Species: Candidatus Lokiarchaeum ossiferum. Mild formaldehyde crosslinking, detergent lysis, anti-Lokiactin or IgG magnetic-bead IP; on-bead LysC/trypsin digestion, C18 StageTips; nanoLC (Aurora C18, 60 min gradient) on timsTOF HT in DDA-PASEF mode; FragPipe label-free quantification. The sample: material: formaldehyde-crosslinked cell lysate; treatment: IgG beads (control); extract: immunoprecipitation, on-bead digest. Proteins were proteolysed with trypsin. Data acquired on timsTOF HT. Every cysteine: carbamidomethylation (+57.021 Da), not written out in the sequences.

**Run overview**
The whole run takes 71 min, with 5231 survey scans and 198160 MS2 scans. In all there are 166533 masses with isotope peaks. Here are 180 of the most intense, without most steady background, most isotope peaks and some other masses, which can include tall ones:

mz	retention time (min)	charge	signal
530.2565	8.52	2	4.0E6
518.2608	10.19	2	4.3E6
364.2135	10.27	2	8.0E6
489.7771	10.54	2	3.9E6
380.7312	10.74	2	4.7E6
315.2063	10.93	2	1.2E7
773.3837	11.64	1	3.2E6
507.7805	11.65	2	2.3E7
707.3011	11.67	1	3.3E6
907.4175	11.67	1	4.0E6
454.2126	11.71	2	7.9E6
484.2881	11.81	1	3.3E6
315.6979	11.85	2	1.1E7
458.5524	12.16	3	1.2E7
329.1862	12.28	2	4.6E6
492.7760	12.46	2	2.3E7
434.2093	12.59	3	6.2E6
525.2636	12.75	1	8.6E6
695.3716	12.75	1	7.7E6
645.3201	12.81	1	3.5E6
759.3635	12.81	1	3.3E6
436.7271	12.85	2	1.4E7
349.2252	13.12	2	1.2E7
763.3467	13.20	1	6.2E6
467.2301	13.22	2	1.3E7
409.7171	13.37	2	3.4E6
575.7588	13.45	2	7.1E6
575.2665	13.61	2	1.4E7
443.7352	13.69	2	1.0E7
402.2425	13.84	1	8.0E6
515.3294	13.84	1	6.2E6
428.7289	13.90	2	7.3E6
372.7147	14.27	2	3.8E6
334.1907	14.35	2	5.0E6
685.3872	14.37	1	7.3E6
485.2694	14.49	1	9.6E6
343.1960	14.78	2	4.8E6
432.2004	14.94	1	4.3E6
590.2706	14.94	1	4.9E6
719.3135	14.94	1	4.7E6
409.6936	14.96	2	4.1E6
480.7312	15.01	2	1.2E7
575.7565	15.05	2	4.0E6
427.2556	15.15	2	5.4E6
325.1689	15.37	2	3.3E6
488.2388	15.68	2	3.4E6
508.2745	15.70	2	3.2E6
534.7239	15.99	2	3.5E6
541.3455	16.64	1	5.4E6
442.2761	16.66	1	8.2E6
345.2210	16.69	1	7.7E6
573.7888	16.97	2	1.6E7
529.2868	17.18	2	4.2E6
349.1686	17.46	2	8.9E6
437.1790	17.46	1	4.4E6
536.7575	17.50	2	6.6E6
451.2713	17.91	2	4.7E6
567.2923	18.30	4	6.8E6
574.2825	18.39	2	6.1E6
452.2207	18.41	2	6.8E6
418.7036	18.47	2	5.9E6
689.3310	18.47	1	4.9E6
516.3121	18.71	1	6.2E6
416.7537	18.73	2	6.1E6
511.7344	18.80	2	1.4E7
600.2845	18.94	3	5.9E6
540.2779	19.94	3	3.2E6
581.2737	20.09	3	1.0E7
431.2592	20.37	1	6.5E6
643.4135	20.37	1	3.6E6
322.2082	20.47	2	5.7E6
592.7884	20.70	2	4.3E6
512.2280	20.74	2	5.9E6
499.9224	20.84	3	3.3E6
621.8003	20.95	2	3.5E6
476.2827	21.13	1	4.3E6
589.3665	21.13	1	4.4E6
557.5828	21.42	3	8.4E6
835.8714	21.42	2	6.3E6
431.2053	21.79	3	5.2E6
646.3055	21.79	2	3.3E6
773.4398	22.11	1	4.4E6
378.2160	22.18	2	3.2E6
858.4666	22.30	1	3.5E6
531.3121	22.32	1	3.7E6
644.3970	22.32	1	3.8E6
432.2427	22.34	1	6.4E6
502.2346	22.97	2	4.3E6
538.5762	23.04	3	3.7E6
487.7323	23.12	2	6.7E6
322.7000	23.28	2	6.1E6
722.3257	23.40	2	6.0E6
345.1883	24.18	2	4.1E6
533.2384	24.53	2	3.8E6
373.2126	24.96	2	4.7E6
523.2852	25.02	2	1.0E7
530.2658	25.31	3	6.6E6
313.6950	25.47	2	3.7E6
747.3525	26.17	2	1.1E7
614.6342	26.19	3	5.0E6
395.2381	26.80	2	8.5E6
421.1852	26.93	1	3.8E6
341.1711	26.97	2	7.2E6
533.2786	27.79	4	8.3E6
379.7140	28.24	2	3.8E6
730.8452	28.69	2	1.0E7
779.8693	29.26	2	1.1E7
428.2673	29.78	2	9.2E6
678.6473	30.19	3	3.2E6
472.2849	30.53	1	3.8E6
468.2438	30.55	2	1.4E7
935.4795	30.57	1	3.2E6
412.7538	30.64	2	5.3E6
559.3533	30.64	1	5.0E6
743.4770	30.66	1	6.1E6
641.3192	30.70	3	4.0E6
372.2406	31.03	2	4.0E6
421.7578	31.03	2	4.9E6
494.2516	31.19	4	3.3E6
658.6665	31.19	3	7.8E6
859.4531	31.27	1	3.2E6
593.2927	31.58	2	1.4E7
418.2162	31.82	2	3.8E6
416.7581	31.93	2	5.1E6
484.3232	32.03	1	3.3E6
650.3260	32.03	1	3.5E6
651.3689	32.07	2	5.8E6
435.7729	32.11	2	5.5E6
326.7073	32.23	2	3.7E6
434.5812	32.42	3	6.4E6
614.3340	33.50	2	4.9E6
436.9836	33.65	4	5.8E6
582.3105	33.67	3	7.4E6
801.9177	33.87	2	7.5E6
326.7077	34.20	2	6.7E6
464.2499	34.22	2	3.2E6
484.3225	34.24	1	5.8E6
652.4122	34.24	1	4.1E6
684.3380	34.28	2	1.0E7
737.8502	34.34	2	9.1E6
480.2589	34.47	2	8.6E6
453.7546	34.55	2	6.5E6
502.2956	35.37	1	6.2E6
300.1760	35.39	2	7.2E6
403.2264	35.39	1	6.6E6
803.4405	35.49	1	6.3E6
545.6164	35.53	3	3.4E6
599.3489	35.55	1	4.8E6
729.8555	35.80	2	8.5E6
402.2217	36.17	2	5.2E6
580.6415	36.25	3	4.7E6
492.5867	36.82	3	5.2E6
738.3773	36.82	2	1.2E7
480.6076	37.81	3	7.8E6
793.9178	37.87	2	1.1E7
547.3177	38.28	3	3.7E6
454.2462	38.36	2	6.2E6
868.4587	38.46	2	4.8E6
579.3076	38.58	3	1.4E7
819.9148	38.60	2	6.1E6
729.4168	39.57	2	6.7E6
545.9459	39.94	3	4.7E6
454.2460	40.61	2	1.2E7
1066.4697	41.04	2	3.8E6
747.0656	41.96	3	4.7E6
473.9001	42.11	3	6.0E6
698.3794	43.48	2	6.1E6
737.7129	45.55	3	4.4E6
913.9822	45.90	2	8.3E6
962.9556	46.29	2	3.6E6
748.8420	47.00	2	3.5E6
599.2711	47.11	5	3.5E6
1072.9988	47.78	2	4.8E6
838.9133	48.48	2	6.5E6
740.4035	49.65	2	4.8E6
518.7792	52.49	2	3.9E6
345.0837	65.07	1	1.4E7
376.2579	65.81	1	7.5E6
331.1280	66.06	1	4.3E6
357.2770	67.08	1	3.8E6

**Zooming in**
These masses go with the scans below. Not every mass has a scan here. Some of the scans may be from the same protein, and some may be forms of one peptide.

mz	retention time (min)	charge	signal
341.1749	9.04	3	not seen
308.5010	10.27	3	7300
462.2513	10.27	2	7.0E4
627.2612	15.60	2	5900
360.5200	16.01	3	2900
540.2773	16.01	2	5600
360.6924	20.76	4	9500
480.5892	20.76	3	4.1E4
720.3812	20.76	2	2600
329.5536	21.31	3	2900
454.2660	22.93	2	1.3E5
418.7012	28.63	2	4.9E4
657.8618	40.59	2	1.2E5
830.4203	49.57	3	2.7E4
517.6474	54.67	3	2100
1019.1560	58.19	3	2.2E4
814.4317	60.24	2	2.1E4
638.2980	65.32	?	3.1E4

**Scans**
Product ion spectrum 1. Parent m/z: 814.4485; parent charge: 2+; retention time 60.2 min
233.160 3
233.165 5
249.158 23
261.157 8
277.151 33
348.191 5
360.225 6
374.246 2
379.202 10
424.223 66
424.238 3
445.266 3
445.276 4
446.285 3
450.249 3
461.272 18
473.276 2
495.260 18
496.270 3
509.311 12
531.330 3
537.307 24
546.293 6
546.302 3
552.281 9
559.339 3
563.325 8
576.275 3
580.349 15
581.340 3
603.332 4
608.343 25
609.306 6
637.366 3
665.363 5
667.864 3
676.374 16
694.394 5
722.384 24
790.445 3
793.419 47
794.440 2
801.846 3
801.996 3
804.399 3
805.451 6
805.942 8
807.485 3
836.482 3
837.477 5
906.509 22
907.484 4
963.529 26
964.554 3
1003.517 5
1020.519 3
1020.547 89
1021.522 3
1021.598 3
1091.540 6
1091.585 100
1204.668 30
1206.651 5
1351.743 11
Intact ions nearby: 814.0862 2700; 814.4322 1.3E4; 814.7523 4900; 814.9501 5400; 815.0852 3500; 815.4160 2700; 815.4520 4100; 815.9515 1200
Putative peptide: YLFIAGGIANFTNVK - confident, 99%
Protein: ATP citrate synthase (NEF87_000073, A0ABY6HKG4)
Ion assignments:
249.158: a2+
277.151: b2+
360.225: y3+
374.246: int LFI
424.223: b3+
461.272: y4+
509.311: a4+
537.307: b4+
546.293: y11++
580.349: a5+
608.343: b5+
637.366: a6+
665.363: b6+
667.864: y13-NH3++
676.374: y13++
694.394: a7+
722.384: b7+
793.419: y7+
805.451: precursor-H2O++
805.942: precursor-NH3++
906.509: b9+
963.529: y9+
1003.517: b10-NH3+
1020.547: b10+
1091.585: y11+
1204.668: y12+
1351.743: y13+

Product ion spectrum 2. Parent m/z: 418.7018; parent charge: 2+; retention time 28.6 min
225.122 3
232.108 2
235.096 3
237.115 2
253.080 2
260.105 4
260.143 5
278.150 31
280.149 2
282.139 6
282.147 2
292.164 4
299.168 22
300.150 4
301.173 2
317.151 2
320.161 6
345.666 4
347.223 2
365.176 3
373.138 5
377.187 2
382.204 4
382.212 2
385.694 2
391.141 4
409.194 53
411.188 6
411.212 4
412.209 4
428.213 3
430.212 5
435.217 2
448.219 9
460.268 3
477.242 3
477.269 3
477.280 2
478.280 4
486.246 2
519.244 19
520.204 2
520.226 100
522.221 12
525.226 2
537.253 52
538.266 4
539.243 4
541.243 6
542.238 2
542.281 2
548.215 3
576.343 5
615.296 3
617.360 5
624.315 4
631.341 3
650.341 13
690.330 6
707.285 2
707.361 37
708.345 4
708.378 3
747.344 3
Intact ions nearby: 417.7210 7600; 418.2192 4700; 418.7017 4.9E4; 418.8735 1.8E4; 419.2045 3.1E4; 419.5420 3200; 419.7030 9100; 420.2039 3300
Putative peptide: EGLQMMK - confident, 99%
Protein: ATP citrate synthase (NEF87_000073, A0ABY6HKG4)
Ion assignments:
260.105: int QM
260.143: y2-H2O+
278.150: y2+
282.147: b3-H2O+
300.150: b3+
345.666: y6-NH3++
409.194: y3+
411.188: b4-NH3+
428.213: b4+
430.212: int GLQM
519.244: y4-H2O+
520.226: y4-NH3+
537.253: y4+
541.243: b5-H2O+
542.238: b5-NH3+
650.341: y5+
690.330: y6-NH3+
707.361: y6+

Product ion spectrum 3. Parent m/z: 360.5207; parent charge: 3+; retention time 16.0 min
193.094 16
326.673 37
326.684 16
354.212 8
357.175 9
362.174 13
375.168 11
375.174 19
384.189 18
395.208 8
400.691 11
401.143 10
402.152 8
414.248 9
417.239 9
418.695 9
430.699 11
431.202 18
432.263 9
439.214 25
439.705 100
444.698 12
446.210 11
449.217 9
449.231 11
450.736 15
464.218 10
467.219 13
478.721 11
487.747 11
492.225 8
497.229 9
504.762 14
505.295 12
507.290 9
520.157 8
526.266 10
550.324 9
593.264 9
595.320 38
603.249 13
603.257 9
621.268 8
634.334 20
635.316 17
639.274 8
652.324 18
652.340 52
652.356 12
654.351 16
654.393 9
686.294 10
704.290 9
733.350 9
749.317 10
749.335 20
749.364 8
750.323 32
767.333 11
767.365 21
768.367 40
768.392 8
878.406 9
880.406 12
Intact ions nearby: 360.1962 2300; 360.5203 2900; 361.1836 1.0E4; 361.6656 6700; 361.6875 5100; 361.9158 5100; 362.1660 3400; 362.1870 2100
Putative peptide: ALQDGYREK - confident, 99%
Protein: Aldo/keto reductase (NEF87_003129, A0ABY6HWL0)
Ion assignments:
326.673: y5++
357.175: int LQD
384.189: y6++
414.248: y3-H2O+
431.202: int YRE-H2O
432.263: y3+
439.214: y7-H2O++
439.705: y7-NH3++
449.217: int YRE
467.219: b8++
504.762: y8++
595.320: y4+
634.334: y5-H2O+
635.316: y5-NH3+
652.340: y5+
749.364: y6-H2O+
767.365: y6+
878.406: y7-NH3+

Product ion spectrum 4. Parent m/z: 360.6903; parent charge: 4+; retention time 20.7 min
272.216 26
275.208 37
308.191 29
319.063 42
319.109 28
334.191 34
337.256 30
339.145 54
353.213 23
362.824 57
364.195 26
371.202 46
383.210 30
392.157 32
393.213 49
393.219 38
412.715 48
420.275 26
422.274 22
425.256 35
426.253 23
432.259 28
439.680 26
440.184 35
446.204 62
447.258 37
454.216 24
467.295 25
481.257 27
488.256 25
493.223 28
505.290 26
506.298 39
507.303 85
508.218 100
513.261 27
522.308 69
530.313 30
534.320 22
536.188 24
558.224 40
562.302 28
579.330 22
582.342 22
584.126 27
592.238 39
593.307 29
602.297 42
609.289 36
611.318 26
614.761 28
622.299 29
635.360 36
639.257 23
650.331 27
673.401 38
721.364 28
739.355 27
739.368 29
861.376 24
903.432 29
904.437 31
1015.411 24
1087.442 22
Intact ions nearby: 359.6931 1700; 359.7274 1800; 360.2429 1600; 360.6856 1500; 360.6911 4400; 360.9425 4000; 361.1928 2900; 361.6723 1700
Putative peptide: AQKPIYEYDGKK - fairly confident, 90%
Protein: ATP citrate synthase (NEF87_000073, A0ABY6HKG4)
Ion assignments:
275.208: y2+
425.256: b4+
447.258: y4+
488.256: b8-H2O++
721.364: y6-H2O+
739.368: y6+

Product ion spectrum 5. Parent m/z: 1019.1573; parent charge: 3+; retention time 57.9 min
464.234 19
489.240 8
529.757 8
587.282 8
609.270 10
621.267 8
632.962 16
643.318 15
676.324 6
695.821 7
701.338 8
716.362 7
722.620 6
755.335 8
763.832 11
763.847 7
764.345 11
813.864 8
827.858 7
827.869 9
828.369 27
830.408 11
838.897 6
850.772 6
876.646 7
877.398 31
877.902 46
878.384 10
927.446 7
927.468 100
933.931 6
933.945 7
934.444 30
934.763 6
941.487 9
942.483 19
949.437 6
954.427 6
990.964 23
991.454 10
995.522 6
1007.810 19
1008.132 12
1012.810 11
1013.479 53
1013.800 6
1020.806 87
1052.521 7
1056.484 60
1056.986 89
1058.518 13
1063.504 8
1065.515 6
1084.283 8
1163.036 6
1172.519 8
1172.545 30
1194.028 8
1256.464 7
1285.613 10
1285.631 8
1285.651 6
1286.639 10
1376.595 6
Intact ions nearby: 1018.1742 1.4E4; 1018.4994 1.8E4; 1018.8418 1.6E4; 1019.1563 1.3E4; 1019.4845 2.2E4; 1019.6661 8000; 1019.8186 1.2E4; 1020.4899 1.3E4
Putative peptide: none found

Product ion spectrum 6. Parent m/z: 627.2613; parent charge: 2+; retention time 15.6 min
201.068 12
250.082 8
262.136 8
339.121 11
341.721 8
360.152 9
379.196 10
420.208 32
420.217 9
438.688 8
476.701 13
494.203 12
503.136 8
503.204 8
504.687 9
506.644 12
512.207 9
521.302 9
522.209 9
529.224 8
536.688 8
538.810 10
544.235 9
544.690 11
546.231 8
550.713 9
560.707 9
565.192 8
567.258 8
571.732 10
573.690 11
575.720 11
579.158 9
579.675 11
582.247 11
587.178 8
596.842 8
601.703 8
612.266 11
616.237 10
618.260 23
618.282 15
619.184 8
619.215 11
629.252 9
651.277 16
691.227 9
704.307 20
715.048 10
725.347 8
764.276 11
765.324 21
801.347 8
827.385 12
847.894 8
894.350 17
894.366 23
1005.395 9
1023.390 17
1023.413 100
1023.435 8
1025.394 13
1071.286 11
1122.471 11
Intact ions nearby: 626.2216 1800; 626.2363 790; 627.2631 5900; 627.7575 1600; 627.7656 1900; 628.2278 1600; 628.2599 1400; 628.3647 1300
Putative peptide: MVEENCASADK - confident, 99%
Protein: a variant or close relative of Aldo/keto reductase (NEF87_003129, A0ABY6HWL0)
Ion assignments:
262.136: y2+
360.152: b3+
420.208: y4+
503.204: y9-H2O++
512.207: y9++
618.260: precursor-H2O++
651.277: y6+
765.324: y7+
894.366: y8+
1005.395: y9-H2O+
1023.413: y9+
1122.471: y10+

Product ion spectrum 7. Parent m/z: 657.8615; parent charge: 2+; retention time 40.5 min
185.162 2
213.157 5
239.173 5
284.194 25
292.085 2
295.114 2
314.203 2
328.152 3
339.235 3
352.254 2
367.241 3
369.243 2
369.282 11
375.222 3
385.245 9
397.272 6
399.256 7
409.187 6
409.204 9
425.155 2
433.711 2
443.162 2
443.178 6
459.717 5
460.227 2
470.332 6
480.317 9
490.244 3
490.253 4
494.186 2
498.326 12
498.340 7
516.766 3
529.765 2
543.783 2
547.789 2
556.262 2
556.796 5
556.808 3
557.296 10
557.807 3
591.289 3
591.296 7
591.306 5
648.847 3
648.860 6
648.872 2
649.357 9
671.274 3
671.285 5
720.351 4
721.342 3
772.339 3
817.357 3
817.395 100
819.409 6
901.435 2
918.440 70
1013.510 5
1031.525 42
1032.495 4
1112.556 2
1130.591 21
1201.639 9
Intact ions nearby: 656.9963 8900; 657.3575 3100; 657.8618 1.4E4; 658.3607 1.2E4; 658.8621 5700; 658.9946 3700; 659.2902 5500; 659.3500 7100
Putative peptide: LAVLTPETDIDK - confident, 99%
Protein: ATP citrate synthase (NEF87_000073, A0ABY6HKG4)
Ion assignments:
284.194: b3+
328.152: int TPE
375.222: y3+
385.245: int AVLT
409.204: y7++
443.178: int PETD
459.717: y8++
470.332: a5+
480.317: b5-H2O+
490.253: y4+
498.326: b5+
556.262: int PETDI
556.796: y10-H2O++
557.296: y10-NH3++
591.296: y5+
648.860: precursor-H2O++
649.357: precursor-NH3++
671.285: int PETDID
720.351: y6+
817.395: y7+
918.440: y8+
1013.510: y9-H2O+
1031.525: y9+
1130.591: y10+
1201.639: y11+

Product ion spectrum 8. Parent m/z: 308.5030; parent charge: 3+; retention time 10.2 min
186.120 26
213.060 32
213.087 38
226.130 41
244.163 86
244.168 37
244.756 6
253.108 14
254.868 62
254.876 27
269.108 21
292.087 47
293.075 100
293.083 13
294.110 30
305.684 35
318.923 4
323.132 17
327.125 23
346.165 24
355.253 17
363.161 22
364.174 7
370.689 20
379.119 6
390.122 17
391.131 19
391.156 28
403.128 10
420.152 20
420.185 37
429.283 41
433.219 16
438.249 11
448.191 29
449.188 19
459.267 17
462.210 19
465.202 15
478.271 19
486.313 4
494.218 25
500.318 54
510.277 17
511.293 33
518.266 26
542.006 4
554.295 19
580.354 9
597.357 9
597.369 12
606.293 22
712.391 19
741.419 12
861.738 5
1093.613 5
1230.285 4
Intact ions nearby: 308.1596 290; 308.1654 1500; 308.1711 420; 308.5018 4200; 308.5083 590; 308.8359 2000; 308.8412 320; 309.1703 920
Putative peptide: NPDPAGKPK - fairly confident, 90%
Protein: ATP citrate synthase (NEF87_000073, A0ABY6HKG4)
Ion assignments:
244.168: y2+
327.125: b3+
429.283: y4+
500.318: y5+
580.354: y6-NH3+
597.369: y6+
712.391: y7+

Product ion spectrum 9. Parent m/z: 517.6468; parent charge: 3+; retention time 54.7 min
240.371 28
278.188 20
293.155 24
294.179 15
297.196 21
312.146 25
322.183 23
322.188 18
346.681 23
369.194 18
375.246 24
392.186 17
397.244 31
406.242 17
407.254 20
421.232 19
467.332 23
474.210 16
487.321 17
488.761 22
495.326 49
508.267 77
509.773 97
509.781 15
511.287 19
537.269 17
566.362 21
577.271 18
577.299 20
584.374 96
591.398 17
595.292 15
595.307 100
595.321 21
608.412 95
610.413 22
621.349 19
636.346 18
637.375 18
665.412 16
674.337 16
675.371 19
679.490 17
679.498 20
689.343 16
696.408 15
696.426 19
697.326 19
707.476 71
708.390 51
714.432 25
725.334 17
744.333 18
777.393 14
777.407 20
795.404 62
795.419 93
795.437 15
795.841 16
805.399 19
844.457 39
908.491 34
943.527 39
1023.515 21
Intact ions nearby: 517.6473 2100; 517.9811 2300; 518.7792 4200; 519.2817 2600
Putative peptide: KGIPVIVMEPLLGGK - fairly confident, 90%
Protein: Aldo/keto reductase (NEF87_003129, A0ABY6HWL0)
Ion assignments:
467.332: a5+
487.321: y5+
495.326: b5+
584.374: y6+
608.412: b6+
637.375: b12-NH3++
707.476: b7+
844.457: y8+
943.527: y9+

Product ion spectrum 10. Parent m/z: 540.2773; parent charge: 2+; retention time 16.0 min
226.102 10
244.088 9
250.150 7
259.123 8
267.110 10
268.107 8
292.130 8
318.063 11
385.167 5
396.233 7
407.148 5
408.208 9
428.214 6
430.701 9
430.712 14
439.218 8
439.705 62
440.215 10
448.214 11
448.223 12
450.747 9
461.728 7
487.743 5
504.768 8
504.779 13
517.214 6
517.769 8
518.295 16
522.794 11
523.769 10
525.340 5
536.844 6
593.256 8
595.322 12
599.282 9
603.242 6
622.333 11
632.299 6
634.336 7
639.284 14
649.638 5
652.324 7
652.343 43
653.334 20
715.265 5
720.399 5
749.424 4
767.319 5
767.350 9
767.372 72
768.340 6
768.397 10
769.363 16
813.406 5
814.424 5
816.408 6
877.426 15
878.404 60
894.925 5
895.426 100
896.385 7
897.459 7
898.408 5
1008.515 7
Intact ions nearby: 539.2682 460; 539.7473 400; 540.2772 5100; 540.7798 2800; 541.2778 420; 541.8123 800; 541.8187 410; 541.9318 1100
Same neutral mass as scan 3, in a different charge state and at about the same time. The peaks in common include scan 3's y4+, y5+, y6+ and y8++.
Putative peptide: ALQDGYREK - confident, 99%
Protein: Aldo/keto reductase (NEF87_003129, A0ABY6HWL0)
Ion assignments:
428.214: b4+
439.218: y7-H2O++
439.705: y7-NH3++
448.214: y7++
504.768: y8++
595.322: y4+
634.336: y5-H2O+
652.343: y5+
767.372: y6+
877.426: y7-H2O+
878.404: y7-NH3+
895.426: y7+
1008.515: y8+

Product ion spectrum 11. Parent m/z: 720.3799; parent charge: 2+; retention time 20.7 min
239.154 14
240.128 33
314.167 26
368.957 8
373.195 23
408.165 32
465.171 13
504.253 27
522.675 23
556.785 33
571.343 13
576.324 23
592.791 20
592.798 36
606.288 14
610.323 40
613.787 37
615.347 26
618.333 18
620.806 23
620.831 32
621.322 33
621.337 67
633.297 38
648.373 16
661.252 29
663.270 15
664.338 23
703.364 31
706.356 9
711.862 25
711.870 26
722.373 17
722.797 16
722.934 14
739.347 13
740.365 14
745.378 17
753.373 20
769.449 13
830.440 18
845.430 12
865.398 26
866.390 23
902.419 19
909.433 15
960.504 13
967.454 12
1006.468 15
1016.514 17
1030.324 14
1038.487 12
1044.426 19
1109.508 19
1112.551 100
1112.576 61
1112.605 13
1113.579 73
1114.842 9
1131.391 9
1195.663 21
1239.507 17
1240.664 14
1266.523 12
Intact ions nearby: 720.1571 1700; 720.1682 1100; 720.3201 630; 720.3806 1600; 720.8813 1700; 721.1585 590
Putative peptide: AQKPIYEYDGKK - fairly confident, 90%
Protein: ATP citrate synthase (NEF87_000073, A0ABY6HKG4)
Ion assignments:
556.785: y9++
610.323: y5+
620.831: y10++
711.870: precursor-NH3++
830.440: b7+
902.419: y7+
1112.551: y9+
1240.664: y10+

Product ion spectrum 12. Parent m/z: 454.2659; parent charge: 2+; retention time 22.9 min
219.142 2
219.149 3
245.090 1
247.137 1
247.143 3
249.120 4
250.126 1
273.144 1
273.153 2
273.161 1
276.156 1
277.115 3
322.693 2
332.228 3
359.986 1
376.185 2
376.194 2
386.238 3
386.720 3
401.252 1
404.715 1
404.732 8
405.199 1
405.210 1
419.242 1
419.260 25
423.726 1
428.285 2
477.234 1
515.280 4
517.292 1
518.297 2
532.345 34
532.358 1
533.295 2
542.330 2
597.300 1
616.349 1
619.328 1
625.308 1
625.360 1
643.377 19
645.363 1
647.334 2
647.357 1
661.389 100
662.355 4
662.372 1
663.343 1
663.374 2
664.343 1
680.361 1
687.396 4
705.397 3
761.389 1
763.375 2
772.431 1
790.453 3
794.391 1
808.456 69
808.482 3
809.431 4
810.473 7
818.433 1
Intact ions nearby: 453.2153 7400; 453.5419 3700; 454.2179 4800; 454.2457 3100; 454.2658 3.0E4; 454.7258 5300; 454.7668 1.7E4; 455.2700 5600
Putative peptide: VFEISGKK - confident, 99%
Protein: ATP citrate synthase (NEF87_000073, A0ABY6HKG4)
Ion assignments:
219.149: a2+
247.143: b2+
273.153: int SGK
332.228: y3+
376.185: b3+
386.238: int ISGK
401.252: y4-H2O+
404.732: y7++
419.260: y4+
477.234: int FEIS
532.345: y5+
643.377: y6-H2O+
661.389: y6+
790.453: y7-H2O+
808.456: y7+

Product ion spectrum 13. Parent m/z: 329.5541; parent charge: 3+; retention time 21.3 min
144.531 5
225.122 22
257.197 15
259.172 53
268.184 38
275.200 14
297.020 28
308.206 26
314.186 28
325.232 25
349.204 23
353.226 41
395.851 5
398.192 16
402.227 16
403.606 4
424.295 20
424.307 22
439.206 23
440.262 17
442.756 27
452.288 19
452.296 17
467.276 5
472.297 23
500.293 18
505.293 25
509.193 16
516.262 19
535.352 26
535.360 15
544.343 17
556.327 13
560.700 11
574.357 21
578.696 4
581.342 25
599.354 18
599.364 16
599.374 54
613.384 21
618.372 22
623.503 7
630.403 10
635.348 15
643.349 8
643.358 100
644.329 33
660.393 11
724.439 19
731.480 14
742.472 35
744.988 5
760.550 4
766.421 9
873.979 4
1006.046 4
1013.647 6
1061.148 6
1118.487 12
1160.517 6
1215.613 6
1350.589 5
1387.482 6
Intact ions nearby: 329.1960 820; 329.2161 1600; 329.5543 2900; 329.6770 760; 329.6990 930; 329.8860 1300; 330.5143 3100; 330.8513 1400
Putative peptide: VRPVFIKK - fairly confident, 85%
Protein: Small ribosomal subunit protein eS17 (rps17e, A0ABY6HSC8)
Ion assignments:
257.197: y2-H2O+
268.184: y4++
325.232: a3+
353.226: b3+
452.296: b4+
535.360: y4+
599.364: b5+
731.480: y6+

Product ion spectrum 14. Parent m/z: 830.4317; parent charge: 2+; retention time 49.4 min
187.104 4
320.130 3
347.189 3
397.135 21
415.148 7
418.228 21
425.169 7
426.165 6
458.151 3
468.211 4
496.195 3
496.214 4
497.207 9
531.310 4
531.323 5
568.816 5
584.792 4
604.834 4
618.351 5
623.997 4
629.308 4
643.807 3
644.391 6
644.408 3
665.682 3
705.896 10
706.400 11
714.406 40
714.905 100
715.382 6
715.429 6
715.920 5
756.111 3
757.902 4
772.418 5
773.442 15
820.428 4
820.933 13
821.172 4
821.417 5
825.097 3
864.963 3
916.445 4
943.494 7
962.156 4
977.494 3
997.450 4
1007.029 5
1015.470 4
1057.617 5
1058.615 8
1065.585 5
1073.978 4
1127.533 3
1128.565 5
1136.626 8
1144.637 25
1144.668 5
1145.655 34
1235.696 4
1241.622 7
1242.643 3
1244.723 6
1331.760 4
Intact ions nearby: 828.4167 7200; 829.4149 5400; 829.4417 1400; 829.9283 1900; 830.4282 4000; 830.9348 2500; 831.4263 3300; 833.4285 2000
Putative peptide: AVVAHGGLVNFAVENY - tentative, 60%
Protein: Methanogen homoaconitase small subunit (NEF87_003008, A0ABY6HT81), if the peptide is right
Ion assignments:
425.169: y3+
568.816: b12++
618.351: b13++
1065.585: b11+
1136.626: b12+
1235.696: b13+

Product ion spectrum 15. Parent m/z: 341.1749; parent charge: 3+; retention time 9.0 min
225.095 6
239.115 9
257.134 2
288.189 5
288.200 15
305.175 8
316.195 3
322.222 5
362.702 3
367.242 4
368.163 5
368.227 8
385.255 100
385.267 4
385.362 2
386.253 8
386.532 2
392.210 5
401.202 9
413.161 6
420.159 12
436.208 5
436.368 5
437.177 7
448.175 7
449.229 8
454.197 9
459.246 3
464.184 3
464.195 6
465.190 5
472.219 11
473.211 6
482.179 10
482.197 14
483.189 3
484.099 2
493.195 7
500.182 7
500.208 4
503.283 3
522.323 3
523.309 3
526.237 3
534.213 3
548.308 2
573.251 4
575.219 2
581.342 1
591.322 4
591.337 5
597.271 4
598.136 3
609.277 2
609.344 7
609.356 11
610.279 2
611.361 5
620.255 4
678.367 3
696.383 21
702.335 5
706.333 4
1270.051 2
Putative peptide: HTSSSHPIR - confident, 99%
Protein: Uncharacterized protein (NEF87_003779, A0ABY6HY67)
Ion assignments:
225.095: int SH
239.115: b2+
288.200: y2+
305.175: y5++
367.242: y3-H2O+
368.227: y3-NH3+
385.255: y3+
392.210: y7++
482.197: b5-H2O+
500.208: b5+
522.323: y4+
591.337: y5-H2O+
609.344: y5+
678.367: y6-H2O+
696.383: y6+

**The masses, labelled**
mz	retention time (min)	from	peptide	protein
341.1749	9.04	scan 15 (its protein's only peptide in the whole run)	HTSSSHPIR	Uncharacterized protein (A0ABY6HY67) (rests on one peptide)
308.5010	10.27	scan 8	NPDPAGKPK	ATP citrate synthase (A0ABY6HKG4)
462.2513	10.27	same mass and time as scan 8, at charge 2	NPDPAGKPK	ATP citrate synthase (A0ABY6HKG4)
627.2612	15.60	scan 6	MVEENCASADK	a variant or close relative of Aldo/keto reductase (A0ABY6HWL0)
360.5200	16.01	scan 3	ALQDGYREK	Aldo/keto reductase (A0ABY6HWL0)
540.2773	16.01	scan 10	ALQDGYREK	Aldo/keto reductase (A0ABY6HWL0)
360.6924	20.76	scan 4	AQKPIYEYDGKK	ATP citrate synthase (A0ABY6HKG4)
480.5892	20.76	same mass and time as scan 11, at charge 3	AQKPIYEYDGKK	ATP citrate synthase (A0ABY6HKG4)
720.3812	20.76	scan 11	AQKPIYEYDGKK	ATP citrate synthase (A0ABY6HKG4)
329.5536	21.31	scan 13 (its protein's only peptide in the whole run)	VRPVFIKK	rps17e (rests on one peptide)
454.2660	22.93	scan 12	VFEISGKK	ATP citrate synthase (A0ABY6HKG4)
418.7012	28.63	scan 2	EGLQMMK	ATP citrate synthase (A0ABY6HKG4)
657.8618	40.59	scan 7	LAVLTPETDIDK	ATP citrate synthase (A0ABY6HKG4)
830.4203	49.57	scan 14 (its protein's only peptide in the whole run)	AVVAHGGLVNFAVENY (uncertain)	Methanogen homoaconitase small subunit (A0ABY6HT81), if the peptide is right (rests on one peptide)
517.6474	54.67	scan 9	KGIPVIVMEPLLGGK	Aldo/keto reductase (A0ABY6HWL0)
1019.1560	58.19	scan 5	unlabelled	-
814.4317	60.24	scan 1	YLFIAGGIANFTNVK	ATP citrate synthase (A0ABY6HKG4)
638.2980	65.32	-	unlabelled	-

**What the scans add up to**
- Scans 1, 2, 4, 7, 8, 11 and 12: 6 peptides of ATP citrate synthase (NEF87_000073, A0ABY6HKG4). These scans cover residues 2-13, 32-43, 93-100, 332-355 and 390-396 of its 427 residues.
- Scans 3, 6, 9 and 10: 3 peptides of Aldo/keto reductase (NEF87_003129, A0ABY6HWL0) or of its close relatives.